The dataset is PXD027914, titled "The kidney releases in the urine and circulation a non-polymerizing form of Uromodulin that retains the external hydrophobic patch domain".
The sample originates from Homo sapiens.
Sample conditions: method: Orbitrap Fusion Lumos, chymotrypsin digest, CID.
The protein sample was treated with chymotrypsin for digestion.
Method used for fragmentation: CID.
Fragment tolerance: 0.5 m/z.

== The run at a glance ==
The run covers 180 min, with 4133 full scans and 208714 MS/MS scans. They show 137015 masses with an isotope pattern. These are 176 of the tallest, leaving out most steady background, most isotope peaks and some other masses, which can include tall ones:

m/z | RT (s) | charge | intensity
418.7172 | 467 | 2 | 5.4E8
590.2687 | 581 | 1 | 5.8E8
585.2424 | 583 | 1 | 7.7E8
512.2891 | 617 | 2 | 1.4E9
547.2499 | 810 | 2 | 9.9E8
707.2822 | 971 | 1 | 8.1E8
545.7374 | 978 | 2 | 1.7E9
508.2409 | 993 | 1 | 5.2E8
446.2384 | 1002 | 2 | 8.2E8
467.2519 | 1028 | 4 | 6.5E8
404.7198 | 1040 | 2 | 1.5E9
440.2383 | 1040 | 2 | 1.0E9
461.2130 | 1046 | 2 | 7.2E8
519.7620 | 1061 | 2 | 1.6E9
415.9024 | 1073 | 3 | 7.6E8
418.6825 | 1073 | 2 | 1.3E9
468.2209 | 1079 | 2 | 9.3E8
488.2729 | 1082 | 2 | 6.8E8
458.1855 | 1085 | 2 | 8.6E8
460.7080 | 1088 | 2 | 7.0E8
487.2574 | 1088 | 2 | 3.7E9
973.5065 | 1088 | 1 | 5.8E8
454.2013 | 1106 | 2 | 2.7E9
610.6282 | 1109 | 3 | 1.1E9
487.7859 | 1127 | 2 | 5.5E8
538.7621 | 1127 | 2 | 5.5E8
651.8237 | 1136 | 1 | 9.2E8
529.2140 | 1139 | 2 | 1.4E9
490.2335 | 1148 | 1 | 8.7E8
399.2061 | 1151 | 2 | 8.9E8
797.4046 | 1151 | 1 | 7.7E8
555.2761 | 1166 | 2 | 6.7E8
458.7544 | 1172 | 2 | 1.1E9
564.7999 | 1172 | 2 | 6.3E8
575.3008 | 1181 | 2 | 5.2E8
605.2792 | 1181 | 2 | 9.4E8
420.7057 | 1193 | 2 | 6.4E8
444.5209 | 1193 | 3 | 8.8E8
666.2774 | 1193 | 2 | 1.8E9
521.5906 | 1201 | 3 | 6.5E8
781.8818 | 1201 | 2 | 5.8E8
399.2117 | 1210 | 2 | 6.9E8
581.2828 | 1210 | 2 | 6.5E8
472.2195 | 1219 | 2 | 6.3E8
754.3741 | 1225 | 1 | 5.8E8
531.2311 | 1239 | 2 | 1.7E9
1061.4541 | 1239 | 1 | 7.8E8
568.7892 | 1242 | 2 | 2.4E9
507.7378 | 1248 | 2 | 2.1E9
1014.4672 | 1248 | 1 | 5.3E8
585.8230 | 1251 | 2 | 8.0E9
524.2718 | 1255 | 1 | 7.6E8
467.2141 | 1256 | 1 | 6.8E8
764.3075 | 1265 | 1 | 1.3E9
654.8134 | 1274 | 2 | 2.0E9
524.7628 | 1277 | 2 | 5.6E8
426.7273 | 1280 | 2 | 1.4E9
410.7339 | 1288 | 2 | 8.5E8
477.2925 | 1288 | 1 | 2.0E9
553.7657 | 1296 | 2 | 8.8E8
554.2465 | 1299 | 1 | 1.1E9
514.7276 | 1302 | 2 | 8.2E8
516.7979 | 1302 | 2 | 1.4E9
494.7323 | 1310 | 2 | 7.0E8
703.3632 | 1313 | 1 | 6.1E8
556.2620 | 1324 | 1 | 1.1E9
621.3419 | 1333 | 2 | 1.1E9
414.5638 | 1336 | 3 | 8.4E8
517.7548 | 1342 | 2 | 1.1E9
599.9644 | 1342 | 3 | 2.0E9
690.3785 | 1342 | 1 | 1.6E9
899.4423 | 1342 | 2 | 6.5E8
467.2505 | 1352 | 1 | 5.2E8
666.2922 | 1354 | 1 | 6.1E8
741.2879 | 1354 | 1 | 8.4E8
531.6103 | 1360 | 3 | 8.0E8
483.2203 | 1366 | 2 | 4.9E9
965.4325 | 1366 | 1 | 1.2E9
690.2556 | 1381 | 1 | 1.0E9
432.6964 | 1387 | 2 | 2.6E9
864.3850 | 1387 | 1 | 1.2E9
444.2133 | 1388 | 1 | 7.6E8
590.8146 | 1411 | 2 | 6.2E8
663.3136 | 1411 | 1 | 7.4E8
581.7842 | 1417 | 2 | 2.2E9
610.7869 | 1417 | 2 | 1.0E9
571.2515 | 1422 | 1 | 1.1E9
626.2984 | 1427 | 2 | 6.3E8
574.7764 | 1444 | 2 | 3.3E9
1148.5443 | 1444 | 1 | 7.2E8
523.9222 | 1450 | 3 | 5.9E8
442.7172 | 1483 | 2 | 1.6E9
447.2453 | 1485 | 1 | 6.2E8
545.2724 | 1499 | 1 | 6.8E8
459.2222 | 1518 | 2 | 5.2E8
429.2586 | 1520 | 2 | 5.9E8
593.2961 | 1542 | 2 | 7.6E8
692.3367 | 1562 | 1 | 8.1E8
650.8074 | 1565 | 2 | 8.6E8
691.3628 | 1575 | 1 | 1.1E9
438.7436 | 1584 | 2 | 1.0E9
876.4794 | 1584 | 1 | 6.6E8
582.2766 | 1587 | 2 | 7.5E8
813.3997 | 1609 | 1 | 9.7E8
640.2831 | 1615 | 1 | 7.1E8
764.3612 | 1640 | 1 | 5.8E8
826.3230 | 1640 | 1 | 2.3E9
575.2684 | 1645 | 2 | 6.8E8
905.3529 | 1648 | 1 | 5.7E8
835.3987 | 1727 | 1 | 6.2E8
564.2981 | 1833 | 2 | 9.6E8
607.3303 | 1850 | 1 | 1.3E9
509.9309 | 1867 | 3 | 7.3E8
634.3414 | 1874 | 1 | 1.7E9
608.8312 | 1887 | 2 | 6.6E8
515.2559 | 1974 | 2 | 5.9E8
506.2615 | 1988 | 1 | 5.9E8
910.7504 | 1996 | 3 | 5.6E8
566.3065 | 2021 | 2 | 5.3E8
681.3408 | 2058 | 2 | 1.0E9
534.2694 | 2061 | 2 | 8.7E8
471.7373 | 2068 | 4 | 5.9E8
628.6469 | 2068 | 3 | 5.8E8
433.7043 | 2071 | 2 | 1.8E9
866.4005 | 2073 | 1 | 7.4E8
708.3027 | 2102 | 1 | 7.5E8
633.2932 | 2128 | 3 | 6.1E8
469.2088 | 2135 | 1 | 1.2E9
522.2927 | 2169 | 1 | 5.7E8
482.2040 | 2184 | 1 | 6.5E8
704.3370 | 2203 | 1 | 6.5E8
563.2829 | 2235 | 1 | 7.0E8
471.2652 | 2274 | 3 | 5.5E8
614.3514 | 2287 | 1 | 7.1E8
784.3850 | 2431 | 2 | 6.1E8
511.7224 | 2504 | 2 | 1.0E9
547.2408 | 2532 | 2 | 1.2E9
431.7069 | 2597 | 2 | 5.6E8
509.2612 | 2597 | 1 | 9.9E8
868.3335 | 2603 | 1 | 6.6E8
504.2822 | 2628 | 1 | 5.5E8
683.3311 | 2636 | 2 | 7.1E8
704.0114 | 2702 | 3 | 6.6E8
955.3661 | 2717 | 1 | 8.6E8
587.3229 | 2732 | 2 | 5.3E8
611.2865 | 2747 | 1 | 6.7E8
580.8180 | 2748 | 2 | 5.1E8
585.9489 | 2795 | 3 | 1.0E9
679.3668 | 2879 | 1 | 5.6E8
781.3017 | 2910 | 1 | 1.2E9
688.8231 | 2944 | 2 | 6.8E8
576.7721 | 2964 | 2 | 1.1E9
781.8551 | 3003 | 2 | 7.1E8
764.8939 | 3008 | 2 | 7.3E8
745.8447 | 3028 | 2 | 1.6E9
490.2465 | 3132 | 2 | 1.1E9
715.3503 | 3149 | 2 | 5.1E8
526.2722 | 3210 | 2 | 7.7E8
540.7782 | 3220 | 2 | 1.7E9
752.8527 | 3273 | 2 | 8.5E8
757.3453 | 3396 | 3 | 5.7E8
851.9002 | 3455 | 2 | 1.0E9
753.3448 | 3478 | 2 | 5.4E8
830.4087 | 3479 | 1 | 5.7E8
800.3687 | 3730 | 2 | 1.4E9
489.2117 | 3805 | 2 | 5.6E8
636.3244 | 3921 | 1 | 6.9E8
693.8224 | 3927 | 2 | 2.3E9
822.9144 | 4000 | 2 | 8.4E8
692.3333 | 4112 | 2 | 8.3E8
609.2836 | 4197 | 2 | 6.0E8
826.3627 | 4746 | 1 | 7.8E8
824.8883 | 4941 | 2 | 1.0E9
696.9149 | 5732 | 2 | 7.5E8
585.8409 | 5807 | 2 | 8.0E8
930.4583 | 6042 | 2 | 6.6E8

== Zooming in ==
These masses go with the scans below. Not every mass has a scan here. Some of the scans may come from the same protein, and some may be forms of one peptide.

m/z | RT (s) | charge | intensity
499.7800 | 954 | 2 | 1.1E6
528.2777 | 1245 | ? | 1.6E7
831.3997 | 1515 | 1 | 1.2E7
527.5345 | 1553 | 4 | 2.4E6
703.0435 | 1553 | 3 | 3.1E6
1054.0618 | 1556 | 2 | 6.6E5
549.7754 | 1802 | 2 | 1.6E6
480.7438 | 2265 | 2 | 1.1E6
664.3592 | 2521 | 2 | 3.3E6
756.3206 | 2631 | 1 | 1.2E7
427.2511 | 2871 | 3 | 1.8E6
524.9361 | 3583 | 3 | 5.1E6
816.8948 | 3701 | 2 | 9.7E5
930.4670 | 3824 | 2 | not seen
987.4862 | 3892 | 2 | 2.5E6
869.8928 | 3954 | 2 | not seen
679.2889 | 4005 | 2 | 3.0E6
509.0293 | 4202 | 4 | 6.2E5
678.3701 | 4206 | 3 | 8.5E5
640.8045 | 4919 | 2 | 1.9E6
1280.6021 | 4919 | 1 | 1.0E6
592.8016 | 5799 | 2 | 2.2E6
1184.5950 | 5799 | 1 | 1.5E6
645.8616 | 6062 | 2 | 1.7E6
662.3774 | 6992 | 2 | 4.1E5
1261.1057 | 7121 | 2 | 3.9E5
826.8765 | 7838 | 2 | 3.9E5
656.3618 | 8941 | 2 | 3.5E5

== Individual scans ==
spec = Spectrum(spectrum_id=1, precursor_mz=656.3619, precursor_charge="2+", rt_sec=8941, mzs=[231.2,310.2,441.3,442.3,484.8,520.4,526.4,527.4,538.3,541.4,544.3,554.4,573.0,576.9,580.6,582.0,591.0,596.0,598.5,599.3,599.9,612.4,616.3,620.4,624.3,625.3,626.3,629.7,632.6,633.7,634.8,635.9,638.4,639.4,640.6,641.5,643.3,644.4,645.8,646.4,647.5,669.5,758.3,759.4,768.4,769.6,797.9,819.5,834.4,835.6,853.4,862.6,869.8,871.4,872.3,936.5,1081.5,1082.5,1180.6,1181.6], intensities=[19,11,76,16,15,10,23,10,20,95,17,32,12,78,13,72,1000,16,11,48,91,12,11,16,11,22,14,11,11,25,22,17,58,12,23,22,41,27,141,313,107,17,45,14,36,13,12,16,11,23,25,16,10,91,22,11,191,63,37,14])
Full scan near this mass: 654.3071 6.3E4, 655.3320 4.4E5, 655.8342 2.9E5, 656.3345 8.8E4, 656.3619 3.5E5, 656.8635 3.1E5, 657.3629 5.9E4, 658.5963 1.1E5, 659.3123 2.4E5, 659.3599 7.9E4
Suggested sequence: SSGSGPGLDLPLVL
How sure: fairly confident
Alternative assignments: none
Annotated peaks:
1081.5	b12
871.4	b10
441.3	y4
1082.5	b12 13C
758.3	b9
643.3	b8
1180.6	b13
554.4	y5
853.4	b10-H2O
872.3	b10 13C
625.3	b8-H2O
442.3	y4 13C
1181.6	b13 13C
759.4	b9 13C

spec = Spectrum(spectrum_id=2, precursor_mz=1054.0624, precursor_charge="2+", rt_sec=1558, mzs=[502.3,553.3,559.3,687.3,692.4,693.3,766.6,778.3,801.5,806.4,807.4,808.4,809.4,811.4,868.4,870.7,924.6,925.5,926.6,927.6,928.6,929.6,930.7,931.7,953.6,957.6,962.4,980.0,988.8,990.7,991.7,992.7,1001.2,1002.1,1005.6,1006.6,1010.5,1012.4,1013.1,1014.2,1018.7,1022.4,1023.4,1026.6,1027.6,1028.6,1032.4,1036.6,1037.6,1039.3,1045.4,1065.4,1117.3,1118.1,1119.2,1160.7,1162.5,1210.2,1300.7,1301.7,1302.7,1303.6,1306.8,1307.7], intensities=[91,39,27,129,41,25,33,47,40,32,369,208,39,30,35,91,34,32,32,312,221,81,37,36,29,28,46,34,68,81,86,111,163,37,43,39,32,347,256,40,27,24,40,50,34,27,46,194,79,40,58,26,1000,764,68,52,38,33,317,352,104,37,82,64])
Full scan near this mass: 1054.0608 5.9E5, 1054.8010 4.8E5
Suggested sequence: AIGTGKTATPQQAQEVHEKL
How sure: fairly confident
Alternative assignments: none
Annotated peaks:
1306.8	y11
1307.7	y11 13C
1026.6	b11
801.5	b9
1027.6	b11 13C
953.6	y8

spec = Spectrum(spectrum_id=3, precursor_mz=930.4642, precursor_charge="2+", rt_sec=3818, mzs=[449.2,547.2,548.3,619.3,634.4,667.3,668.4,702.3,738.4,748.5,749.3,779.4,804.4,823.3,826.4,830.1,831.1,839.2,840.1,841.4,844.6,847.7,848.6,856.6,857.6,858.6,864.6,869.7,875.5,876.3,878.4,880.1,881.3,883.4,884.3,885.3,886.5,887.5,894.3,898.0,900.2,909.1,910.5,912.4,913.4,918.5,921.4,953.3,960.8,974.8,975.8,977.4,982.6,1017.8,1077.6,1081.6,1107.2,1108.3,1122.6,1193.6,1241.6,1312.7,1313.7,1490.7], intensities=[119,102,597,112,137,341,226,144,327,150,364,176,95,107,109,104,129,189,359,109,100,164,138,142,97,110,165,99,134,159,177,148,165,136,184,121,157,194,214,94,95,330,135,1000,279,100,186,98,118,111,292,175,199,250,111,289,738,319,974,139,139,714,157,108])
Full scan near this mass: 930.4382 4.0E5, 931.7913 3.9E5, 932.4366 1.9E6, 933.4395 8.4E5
Suggested sequence: AAKVPADTEVVC[Carbamidomethyl]APPTAY
How sure: fairly confident
Alternative assignments: none
Annotated peaks:
1312.7	b13
548.3	y5
840.1	b17²⁺
1081.6	b11
982.6	b10
921.4	precursor-H2O²⁺
878.4	y8
779.4	y7
977.4	y9
1313.7	b13 13C
1241.6	b12
883.4	b9
449.2	b5-H2O
619.3	y6
1490.7	y14

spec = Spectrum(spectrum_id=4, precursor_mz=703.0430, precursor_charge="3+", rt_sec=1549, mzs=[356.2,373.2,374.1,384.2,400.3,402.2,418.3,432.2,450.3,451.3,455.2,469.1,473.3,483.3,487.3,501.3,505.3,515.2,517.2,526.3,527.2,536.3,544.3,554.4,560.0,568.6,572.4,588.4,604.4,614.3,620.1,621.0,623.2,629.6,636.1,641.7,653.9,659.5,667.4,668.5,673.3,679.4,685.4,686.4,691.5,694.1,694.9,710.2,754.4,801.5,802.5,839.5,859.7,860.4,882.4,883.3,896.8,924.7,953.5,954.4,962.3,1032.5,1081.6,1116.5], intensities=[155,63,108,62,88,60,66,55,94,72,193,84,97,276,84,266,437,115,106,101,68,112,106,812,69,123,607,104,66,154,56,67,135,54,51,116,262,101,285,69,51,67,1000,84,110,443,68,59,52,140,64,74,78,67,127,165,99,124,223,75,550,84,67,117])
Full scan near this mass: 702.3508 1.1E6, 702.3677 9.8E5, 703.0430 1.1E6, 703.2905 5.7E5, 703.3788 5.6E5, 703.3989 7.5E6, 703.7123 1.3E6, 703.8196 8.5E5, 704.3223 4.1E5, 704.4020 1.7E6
Suggested sequence: AIGTGKTATPQQAQEVHEKL
How sure: confident
Alternative assignments: none
Annotated peaks:
962.3	y18²⁺
653.9	y11²⁺
953.5	y8
883.3	y16²⁺
801.5	b9
882.4	y7
924.7	b18²⁺ or y17-H2O²⁺
526.3	y4
659.5	b19³⁺
400.3	b5
954.4	y8 13C
1081.6	y9
604.4	b13-H2O²⁺
802.5	b9 13C
754.4	y6

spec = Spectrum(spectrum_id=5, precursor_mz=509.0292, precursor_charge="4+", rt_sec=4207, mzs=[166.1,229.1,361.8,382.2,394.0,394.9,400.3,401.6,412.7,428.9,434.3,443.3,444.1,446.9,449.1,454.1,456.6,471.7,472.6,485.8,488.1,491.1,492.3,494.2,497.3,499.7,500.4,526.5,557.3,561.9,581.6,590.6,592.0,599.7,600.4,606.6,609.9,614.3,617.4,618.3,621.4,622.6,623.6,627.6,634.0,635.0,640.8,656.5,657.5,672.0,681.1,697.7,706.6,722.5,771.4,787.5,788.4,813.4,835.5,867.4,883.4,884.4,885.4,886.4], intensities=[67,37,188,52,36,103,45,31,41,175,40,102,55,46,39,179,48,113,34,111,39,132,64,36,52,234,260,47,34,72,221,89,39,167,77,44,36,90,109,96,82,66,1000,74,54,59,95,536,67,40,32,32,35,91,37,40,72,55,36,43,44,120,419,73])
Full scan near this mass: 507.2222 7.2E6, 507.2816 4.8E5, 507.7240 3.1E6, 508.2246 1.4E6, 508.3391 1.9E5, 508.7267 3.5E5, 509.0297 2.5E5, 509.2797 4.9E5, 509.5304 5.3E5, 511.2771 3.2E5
Suggested sequence: IGEKLDEREAGITEKVVF
How sure: confident
Alternative assignments: none
Annotated peaks:
623.6	b17³⁺
656.5	b6 or b12²⁺
885.4	b16²⁺
361.8	y6²⁺
599.7	b11²⁺
471.7	b13³⁺ or b8²⁺
640.8	y17³⁺
722.5	y6
590.6	b16³⁺
621.4	y5
166.1	y1
771.4	b14²⁺

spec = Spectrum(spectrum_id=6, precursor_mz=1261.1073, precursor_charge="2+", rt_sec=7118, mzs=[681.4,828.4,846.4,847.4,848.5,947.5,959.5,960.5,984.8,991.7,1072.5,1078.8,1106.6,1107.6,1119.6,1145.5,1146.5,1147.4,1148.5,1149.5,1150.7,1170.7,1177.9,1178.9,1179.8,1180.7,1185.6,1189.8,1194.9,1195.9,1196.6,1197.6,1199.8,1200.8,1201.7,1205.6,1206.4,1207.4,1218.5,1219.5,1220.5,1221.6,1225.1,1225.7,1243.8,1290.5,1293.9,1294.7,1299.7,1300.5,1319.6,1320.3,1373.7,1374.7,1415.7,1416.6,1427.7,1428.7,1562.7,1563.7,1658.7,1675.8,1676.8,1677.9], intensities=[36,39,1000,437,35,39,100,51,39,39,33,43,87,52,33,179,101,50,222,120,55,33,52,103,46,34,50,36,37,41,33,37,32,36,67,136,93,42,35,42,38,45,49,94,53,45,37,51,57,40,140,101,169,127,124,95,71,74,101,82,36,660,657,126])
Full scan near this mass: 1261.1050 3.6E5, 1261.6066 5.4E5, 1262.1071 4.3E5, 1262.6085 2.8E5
Suggested sequence: SLRSC[Carbamidomethyl]DVESNPGIFLPPGTQAEF
How sure: fairly confident
Alternative assignments: none
Annotated peaks:
846.4	y8
1675.8	b15
1676.8	b15 13C
847.4	y8 13C
1148.5	b10
1373.7	y13
1374.7	y13 13C
1415.7	b13
1149.5	b10 13C
1178.9	b22²⁺
1562.7	b14
959.5	y9
1416.6	b13 13C
1106.6	y10
1563.7	b14 13C
1201.7	y11-H2O
1107.6	y10 13C
960.5	y9 13C
828.4	y8-H2O
947.5	b8
1658.7	b15-NH3

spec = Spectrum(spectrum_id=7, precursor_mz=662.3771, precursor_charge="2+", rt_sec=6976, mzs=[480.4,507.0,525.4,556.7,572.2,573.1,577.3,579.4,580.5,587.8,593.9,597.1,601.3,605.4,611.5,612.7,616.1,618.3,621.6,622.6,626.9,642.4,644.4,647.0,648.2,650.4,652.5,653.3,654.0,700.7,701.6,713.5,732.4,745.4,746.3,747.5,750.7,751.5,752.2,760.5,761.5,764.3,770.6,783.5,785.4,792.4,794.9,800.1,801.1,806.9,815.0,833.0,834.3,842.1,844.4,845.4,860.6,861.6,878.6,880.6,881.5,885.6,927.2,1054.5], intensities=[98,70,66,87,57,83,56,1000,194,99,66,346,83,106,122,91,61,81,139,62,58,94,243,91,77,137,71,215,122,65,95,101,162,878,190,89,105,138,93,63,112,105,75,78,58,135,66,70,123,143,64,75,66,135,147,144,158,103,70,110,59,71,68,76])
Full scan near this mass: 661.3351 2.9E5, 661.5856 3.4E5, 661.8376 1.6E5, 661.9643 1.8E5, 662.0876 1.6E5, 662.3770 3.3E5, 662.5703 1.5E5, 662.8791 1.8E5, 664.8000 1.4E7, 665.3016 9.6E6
Suggested sequence: RLPLVPALDGC[Carbamidomethyl]L
How sure: confident
Alternative assignments: none
Annotated peaks:
579.4	b5
745.4	y7
597.1	b11²⁺
653.3	precursor-H2O²⁺
580.5	b5 13C
746.3	y7 13C
860.6	b8
844.4	y8
861.6	b8 13C
480.4	b4
1054.5	y10
577.3	y5

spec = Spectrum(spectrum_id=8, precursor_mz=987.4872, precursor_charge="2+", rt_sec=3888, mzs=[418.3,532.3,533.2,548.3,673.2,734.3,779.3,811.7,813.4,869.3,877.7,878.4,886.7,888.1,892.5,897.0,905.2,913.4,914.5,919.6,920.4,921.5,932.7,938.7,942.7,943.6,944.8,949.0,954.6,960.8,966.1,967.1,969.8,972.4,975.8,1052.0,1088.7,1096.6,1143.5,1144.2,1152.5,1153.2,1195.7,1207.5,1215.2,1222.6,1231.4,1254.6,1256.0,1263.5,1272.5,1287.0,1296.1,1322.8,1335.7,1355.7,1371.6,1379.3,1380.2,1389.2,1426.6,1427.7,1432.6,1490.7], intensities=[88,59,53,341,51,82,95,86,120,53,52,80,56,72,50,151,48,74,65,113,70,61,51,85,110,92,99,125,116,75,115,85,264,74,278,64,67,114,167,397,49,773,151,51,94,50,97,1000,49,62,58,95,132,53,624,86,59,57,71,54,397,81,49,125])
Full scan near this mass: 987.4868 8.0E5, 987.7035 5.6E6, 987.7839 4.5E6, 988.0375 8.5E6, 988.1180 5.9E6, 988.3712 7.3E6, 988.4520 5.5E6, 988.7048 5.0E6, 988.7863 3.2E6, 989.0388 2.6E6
Relative to scan 3, this peptide measures about 114.05 Da heavier. The peaks in common include that scan's y5, y7, y8 and y14. Shifted by that mass, divided by the ion's charge: scan 3's b10 to 1096.6 (b11 here), b11 to 1195.7 (b12 here), b12 to 1355.7 (b13 here), b13 to 1426.6 (b14 here), b17²⁺ to 897.0 (b18²⁺ here).
Suggested sequence: NAAKVPADTEVVC[Carbamidomethyl]APPTAY
How sure: fairly confident
Alternative assignments: none
Annotated peaks:
1426.6	b14
548.3	y5
1195.7	b12
897.0	b18²⁺
1490.7	y14
1096.6	b11
779.3	y7
1355.7	b13
1427.7	b14 13C
878.4	y8
1207.5	y11

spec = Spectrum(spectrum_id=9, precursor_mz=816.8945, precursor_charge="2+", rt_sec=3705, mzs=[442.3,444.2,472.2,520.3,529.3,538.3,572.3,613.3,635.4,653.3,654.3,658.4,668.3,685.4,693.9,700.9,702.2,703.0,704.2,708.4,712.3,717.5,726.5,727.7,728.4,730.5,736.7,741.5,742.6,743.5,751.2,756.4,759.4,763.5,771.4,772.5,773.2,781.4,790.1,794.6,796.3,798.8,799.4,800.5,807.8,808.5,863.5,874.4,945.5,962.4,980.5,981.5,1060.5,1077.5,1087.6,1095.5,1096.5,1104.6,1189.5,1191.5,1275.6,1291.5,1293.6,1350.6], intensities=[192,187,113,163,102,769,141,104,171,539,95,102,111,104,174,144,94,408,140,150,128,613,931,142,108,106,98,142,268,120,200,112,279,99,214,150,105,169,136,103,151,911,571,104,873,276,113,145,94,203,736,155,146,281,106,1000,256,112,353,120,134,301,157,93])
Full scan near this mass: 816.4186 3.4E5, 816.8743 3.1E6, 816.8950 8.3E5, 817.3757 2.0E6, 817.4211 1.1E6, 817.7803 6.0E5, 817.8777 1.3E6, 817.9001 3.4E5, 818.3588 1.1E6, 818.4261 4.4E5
Suggested sequence: VMKIN[Deamidated]ATDADEPNTL
How sure: fairly confident
Alternative assignments: none
Annotated peaks:
807.8	precursor-H2O²⁺
1189.5	b11
759.4	y7 or b7
444.2	y4
1060.5	b10
874.4	y8 or b8
472.2	b4
658.4	b6
945.5	b9

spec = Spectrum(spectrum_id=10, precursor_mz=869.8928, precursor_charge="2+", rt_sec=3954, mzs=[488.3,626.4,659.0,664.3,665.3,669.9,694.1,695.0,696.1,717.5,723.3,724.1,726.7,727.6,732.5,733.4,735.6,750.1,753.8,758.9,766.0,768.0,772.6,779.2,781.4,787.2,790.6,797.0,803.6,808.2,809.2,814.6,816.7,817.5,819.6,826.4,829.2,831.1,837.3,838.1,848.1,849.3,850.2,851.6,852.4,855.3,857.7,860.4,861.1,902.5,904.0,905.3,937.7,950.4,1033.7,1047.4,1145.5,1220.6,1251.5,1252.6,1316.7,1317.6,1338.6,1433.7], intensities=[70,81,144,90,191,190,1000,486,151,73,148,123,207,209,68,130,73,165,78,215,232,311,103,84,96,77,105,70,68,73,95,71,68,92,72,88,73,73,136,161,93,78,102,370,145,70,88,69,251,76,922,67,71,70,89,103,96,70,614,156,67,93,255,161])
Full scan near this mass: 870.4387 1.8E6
Suggested sequence: TGEISPGM[Oxidation]IKDC[Carbamidomethyl]GATW
How sure: confident
Alternative assignments: none
Annotated peaks:
1251.5	y11
768.0	b15²⁺
1338.6	y12
861.1	precursor-H2O²⁺
669.9	y12²⁺
1433.7	b14
1252.6	y11 13C
837.3	y7
1145.5	b11
626.4	y11²⁺
902.5	b9
950.4	y8
488.3	b5

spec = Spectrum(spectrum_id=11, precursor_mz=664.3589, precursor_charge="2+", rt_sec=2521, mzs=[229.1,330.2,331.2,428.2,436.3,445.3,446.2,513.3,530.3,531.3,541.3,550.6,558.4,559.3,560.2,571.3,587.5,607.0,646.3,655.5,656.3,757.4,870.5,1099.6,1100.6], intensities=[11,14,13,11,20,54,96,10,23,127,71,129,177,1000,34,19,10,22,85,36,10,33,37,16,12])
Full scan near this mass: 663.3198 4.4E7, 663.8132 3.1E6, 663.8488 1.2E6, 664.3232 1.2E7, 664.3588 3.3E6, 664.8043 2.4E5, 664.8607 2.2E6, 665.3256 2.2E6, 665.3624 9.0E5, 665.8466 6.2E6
Suggested sequence: DLTKITKTSSSF
How sure: confident
Alternative assignments: none
Annotated peaks:
550.6	y10²⁺
541.3	y10-H2O²⁺
870.5	y8
757.4	y7
607.0	y11²⁺
330.2	b3
229.1	b2

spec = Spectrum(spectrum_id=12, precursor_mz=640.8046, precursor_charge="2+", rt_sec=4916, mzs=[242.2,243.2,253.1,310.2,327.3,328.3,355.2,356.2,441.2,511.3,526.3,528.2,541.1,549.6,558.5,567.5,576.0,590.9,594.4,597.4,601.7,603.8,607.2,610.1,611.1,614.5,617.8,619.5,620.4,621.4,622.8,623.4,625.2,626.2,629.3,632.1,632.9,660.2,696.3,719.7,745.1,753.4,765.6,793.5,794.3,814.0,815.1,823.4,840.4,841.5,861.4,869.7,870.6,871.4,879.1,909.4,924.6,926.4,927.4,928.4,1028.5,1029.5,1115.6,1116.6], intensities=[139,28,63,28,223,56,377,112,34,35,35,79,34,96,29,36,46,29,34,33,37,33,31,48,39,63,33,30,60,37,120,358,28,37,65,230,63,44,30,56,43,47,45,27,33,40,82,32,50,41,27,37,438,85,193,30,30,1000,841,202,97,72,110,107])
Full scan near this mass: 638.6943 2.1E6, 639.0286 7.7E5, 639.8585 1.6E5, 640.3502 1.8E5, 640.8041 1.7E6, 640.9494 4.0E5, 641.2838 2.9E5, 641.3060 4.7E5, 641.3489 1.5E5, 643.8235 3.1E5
Suggested sequence: LGALPGEDSSTSF
How sure: confident
Alternative assignments: none
Annotated peaks:
926.4	y9
355.2	b4
632.1	precursor-H2O²⁺
327.3	a4
242.2	b3
356.2	b4 13C
1115.6	b12
1028.5	b11
528.2	y5
1029.5	b11 13C
253.1	y2
620.4	b7-H2O
840.4	b9
753.4	b8
441.2	y4
909.4	b10-H2O
625.2	y6-H2O

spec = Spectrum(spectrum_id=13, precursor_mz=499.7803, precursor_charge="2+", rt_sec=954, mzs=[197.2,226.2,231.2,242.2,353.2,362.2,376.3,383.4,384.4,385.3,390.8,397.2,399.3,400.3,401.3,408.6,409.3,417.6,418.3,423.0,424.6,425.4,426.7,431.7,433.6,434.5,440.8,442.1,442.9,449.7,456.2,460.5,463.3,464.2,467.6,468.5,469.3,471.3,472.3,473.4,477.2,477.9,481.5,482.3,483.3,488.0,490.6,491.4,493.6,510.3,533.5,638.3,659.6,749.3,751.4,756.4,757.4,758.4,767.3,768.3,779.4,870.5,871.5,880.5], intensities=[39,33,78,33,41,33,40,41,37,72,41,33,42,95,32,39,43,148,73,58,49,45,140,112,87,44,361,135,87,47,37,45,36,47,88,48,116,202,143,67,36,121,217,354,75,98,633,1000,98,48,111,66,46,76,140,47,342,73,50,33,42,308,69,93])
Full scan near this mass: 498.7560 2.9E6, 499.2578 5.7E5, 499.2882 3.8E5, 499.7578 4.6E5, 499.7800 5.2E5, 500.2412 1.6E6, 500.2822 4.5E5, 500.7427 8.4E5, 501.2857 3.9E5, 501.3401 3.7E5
Suggested sequence: KITKTSSSF
How sure: confident
Alternative assignments: none
Annotated peaks:
490.6	precursor-H2O²⁺
757.4	y7
870.5	y8
471.3	b4
758.4	y7 13C
871.5	y8 13C
638.3	y6-H2O
510.3	y5-H2O
242.2	b2

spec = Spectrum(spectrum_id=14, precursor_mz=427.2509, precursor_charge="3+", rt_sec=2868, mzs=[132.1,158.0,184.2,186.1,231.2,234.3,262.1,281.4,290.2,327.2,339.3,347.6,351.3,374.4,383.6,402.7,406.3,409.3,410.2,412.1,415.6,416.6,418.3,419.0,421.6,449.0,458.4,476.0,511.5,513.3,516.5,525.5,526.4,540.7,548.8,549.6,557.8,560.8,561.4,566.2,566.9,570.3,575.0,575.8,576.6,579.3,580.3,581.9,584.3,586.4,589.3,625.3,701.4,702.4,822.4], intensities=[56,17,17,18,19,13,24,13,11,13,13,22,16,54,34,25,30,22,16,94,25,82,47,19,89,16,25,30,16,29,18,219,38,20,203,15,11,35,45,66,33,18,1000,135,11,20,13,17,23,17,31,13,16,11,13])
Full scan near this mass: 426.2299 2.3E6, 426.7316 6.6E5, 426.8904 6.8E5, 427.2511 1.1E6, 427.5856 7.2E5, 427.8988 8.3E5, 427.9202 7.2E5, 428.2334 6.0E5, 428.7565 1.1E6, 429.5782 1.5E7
Suggested sequence: SLHLQDQKVVL
How sure: confident
Alternative assignments: none
Annotated peaks:
575.0	b10²⁺
525.5	b9²⁺
412.1	b7²⁺
421.6	precursor-H2O³⁺
132.1	y1
406.3	y7-H2O²⁺
476.0	b8²⁺
402.7	b7-H2O²⁺
458.4	y4
415.6	y7²⁺
347.6	b6²⁺

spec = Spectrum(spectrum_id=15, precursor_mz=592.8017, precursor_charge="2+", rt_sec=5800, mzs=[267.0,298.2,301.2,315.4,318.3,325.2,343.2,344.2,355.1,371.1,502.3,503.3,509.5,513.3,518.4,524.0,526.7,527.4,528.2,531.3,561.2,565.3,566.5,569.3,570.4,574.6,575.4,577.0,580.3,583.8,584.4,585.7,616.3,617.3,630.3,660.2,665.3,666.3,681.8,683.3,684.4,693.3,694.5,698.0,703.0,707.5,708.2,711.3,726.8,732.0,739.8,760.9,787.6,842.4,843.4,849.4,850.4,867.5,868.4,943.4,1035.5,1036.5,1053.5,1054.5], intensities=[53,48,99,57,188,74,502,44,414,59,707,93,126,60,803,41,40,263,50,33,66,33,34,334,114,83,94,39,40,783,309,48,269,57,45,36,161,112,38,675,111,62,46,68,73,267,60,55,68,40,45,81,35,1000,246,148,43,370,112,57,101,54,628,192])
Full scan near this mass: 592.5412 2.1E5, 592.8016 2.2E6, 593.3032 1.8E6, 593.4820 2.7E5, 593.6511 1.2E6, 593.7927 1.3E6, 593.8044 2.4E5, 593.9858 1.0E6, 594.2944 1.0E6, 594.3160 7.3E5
Suggested sequence: ALGTPENPSWL
How sure: confident
Alternative assignments: none
Annotated peaks:
842.4	y7
583.8	precursor-H2O²⁺
502.3	y4
683.3	b7
1053.5	b10
343.2	b4
867.5	b9
569.3	b6
616.3	y5
843.4	y7 13C
1054.5	b10 13C
318.3	y2
665.3	b7-H2O
849.4	b9-H2O
570.4	b6 13C
868.4	b9 13C
684.4	b7 13C
1035.5	b10-H2O
301.2	y2-NH3
503.3	y4 13C
325.2	b4-H2O
617.3	y5 13C
943.4	y8

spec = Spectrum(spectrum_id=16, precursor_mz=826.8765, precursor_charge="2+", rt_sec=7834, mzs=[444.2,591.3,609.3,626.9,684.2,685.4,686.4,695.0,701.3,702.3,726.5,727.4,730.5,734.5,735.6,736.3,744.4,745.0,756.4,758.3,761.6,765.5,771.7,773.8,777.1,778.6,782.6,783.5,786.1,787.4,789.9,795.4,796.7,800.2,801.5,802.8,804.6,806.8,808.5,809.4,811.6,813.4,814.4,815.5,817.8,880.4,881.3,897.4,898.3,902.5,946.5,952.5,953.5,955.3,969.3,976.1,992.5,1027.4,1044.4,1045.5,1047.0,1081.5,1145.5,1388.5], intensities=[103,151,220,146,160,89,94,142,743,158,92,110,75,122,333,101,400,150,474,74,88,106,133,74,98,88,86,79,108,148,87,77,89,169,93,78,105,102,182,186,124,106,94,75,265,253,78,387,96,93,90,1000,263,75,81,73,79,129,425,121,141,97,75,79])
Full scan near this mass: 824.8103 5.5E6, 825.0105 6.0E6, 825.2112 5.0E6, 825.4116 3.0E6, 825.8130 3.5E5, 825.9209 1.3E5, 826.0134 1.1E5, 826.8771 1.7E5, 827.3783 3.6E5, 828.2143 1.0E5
Suggested sequence: DINDNEPVFTQDVF
How sure: fairly confident
Alternative assignments: none
Annotated peaks:
952.5	y8
701.3	b6
756.4	y6
1044.4	b9
897.4	b8
817.8	precursor-H2O²⁺
953.5	y8 13C
880.4	b8-NH3
609.3	y5
684.2	b6-NH3
702.3	b6 13C
591.3	y5-H2O
1027.4	b9-NH3
1045.5	b9 13C
1081.5	y9
898.3	b8 13C
685.4	b6-NH3 13C
1388.5	b12
881.3	b8-NH3 13C
1145.5	b10

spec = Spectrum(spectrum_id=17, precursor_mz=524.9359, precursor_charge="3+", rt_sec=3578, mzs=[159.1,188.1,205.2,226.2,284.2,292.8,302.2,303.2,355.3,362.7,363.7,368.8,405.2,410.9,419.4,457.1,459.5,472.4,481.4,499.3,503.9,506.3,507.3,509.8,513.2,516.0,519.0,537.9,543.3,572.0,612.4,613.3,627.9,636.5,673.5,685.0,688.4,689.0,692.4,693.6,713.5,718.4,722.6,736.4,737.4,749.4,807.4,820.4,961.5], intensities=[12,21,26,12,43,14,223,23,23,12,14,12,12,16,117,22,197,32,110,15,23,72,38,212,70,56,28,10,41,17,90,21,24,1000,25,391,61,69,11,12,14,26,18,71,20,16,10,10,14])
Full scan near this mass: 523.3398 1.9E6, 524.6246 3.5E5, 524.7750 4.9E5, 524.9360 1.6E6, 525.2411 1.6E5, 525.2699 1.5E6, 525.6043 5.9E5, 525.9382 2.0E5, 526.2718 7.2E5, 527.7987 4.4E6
Suggested sequence: NLRDIPQPHAEPW
How sure: confident
Alternative assignments: none
Annotated peaks:
636.5	b11²⁺
685.0	b12²⁺
302.2	y2
419.4	b7²⁺
481.4	y8²⁺
612.4	b5
736.4	y6
284.2	y2-H2O
472.4	y8-H2O²⁺
718.4	y6-H2O
205.2	y1
673.5	y11²⁺
355.3	b6²⁺
613.3	b5 13C
737.4	y6 13C

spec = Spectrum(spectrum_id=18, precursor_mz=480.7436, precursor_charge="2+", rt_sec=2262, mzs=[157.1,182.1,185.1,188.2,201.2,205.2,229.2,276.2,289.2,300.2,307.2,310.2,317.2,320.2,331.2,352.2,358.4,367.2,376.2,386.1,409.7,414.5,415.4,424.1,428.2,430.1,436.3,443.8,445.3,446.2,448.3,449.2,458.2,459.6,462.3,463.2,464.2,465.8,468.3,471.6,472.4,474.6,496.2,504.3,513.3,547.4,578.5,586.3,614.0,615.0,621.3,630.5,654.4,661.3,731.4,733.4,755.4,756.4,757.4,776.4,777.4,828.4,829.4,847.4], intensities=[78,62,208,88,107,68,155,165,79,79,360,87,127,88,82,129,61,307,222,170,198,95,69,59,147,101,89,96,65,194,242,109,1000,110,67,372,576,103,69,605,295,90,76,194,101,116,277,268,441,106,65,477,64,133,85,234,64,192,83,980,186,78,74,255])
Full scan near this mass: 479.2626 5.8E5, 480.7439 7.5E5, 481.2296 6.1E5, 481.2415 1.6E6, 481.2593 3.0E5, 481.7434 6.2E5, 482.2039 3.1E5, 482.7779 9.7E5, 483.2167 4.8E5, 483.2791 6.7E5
Suggested sequence: IADNVKDW
How sure: confident
Alternative assignments: none
Annotated peaks:
776.4	y6
471.6	precursor-H2O²⁺
847.4	y7
448.3	y3
185.1	b2
756.4	b7
777.4	y6 13C
661.3	y5
547.4	y4
513.3	b5
320.2	y2
757.4	b7 13C
331.2	y5²⁺
300.2	b3
157.1	a2
496.2	b5-NH3
205.2	y1
424.1	y7²⁺

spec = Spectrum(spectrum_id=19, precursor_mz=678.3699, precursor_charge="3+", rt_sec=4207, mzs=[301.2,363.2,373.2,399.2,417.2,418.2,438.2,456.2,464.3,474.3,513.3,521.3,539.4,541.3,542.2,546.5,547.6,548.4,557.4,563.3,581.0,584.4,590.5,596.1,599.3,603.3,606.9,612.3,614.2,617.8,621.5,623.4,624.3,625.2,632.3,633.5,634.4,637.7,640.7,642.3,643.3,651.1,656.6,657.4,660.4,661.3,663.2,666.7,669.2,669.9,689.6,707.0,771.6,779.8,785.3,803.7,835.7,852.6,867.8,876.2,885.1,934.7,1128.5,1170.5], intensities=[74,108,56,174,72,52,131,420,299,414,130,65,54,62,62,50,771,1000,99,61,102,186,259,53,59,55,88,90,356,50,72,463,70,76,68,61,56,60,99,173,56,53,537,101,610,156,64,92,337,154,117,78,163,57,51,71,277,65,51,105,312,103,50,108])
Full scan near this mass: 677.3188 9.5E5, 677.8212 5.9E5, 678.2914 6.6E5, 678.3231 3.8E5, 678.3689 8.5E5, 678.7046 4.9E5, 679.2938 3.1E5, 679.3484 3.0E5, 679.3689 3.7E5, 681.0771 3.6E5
Same neutral mass as scan 5, at another charge and at about the same time. Recurring here: that scan's b14²⁺, b16²⁺, b16³⁺, b17³⁺, y5 and y17³⁺.
Suggested sequence: IGEKLDEREAGITEKVVF
How sure: confident
Alternative assignments: none
Annotated peaks:
656.6	b12²⁺ or b6
623.4	b17³⁺
474.3	y4-H2O
885.1	b16²⁺
835.7	b15²⁺ or y7
590.5	b16³⁺
771.6	b14²⁺
438.2	b12³⁺
513.3	a5
689.6	y12²⁺
876.2	b16-H2O²⁺
934.7	b17²⁺
557.4	b15³⁺
640.7	y17³⁺
707.0	b13²⁺
621.5	y5
803.7	y14²⁺
541.3	b5
603.3	y5-H2O
785.3	b7

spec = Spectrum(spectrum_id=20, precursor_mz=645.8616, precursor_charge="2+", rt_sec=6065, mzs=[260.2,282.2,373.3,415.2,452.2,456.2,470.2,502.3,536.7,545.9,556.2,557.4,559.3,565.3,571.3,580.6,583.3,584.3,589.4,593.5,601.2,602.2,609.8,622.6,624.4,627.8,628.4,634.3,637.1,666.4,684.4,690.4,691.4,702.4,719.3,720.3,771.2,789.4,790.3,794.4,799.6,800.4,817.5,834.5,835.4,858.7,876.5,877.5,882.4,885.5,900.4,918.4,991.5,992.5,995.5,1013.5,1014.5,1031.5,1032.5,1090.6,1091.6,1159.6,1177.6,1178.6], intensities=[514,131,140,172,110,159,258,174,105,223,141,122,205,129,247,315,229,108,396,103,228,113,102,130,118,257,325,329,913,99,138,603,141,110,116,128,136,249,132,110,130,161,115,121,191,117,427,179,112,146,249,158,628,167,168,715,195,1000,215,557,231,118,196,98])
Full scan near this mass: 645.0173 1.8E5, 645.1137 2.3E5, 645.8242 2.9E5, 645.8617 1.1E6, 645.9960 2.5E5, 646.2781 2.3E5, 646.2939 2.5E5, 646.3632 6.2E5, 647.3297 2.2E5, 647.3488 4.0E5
Suggested sequence: ISVDSVTSEIKL
How sure: confident
Alternative assignments: none
Annotated peaks:
1031.5	b10
637.1	precursor-H2O²⁺
1013.5	b10-H2O
991.5	y9
690.4	y6
1090.6	y10
260.2	y2
876.5	y8
589.4	y5
580.6	b11²⁺ or y11-H2O²⁺
900.4	b9-H2O
789.4	y7 or b8
571.3	y5-H2O
1091.6	y10 13C
583.3	b6-H2O
601.2	b6
545.9	y10²⁺
1032.5	b10 13C
1177.6	y11
1014.5	b10-H2O 13C
877.5	y8 13C
502.3	b5 or y4
415.2	b4
992.5	y9 13C
918.4	b9
691.4	y6 13C
373.3	y3
684.4	b7-H2O
282.2	b3-H2O
1159.6	b11
602.2	b6 13C
702.4	b7
584.3	b6-H2O 13C
1178.6	y11 13C

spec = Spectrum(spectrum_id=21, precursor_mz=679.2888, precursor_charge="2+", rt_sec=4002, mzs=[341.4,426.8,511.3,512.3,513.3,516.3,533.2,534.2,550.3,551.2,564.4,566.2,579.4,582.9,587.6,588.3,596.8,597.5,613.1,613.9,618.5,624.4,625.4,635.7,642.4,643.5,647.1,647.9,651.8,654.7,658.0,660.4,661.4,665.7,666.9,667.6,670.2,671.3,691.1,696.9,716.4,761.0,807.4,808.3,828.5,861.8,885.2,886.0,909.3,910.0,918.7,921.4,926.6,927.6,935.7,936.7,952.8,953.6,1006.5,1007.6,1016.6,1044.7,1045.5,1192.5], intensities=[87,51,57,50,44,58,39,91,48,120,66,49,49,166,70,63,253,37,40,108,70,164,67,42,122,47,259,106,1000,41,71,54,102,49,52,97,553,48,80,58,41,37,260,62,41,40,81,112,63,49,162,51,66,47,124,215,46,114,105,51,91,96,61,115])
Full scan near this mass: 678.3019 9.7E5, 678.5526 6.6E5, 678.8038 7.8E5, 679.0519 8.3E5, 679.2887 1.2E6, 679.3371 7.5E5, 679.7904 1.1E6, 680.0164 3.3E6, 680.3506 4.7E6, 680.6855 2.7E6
Suggested sequence: YGDTNPKDDWF
How sure: confident
Alternative assignments: none
Annotated peaks:
670.2	precursor-H2O²⁺
807.4	y6
596.8	b10²⁺
551.2	b5
1192.5	b10
1006.5	b9
534.2	b5-NH3
808.3	y6 13C
921.4	y7
1007.6	b9 13C
533.2	b5-H2O

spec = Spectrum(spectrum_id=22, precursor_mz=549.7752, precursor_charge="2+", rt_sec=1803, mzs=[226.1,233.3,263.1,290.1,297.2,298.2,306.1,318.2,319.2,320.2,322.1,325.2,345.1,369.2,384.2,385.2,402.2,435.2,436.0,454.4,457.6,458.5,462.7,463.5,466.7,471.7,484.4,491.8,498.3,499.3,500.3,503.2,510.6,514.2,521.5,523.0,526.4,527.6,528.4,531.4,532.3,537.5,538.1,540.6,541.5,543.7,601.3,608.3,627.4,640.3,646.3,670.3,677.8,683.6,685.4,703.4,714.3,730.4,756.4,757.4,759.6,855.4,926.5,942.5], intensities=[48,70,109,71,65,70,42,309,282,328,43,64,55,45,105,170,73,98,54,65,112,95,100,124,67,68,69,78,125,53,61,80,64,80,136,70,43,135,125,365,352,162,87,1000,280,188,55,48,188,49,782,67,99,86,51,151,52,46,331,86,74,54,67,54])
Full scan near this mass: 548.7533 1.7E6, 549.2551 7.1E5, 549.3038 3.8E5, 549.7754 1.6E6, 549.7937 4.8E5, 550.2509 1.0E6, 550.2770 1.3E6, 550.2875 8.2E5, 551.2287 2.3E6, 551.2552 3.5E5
Suggested sequence: VGSVEELSAAH
How sure: confident
Alternative assignments: none
Annotated peaks:
540.6	precursor-H2O²⁺
756.4	y7
627.4	y6
385.2	y4
498.3	y5
757.4	y7 13C
298.2	y3
454.4	b5-H2O
325.2	b4-H2O
500.3	y10²⁺
601.3	b6
942.5	y9
855.4	y8
499.3	y5 13C
714.3	b7
226.1	b3-H2O

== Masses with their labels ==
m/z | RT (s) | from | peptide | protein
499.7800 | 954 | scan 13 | KITKTSSSF | SHBG
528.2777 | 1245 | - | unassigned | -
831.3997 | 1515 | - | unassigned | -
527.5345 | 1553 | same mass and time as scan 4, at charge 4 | AIGTGKTATPQQAQEVHEKL | TPI1
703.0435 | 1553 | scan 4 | AIGTGKTATPQQAQEVHEKL | TPI1
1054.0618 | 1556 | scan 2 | AIGTGKTATPQQAQEVHEKL | TPI1
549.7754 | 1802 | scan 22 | VGSVEELSAAH | DSG2
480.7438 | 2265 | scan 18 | IADNVKDW | TPI1
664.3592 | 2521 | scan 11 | DLTKITKTSSSF | SHBG
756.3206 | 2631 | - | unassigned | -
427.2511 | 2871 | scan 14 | SLHLQDQKVVL | SHBG
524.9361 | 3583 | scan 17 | NLRDIPQPHAEPW | SHBG
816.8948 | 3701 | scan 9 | VMKIN[Deamidated]ATDADEPNTL | DSG2
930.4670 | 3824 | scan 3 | AAKVPADTEVVC[Carbamidomethyl]APPTAY | TPI1
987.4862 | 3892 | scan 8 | NAAKVPADTEVVC[Carbamidomethyl]APPTAY | TPI1
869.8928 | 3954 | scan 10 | TGEISPGM[Oxidation]IKDC[Carbamidomethyl]GATW | TPI1
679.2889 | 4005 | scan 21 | YGDTNPKDDWF | SHBG
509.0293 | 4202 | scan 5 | IGEKLDEREAGITEKVVF | TPI1
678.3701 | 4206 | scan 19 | IGEKLDEREAGITEKVVF | TPI1
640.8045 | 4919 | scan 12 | LGALPGEDSSTSF | SHBG
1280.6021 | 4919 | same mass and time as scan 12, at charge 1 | LGALPGEDSSTSF | SHBG
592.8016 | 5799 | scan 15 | ALGTPENPSWL | SHBG
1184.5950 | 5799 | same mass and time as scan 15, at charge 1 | ALGTPENPSWL | SHBG
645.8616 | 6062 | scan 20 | ISVDSVTSEIKL | DSG2
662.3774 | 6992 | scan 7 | RLPLVPALDGC[Carbamidomethyl]L | SHBG
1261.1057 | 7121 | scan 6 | SLRSC[Carbamidomethyl]DVESNPGIFLPPGTQAEF | SHBG
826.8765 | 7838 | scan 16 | DINDNEPVFTQDVF | DSG2
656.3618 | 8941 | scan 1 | SSGSGPGLDLPLVL | SHBG

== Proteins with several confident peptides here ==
- Scans 1, 6, 7, 11, 12, 13, 14, 15, 17 and 21: 10 peptides of Sex hormone-binding globulin (SHBG, P04278). These scans cover residues 62-73, 86-96, 183-194, 213-248, 267-302 and 349-361 of its 402 residues.
- Scans 2, 3, 4, 5, 8, 10, 18 and 19: 6 peptides of Triosephosphate isomerase (TPI1, P60174). These scans cover residues 30-48, 76-91, 128-145, 151-158 and 170-189 of its 249 residues.
- Scans 9, 16, 20 and 22: 4 peptides of Desmoglein-2 (DSG2, Q14126). These scans cover residues 151-175, 178-192 and 438-449 of its 1118 residues.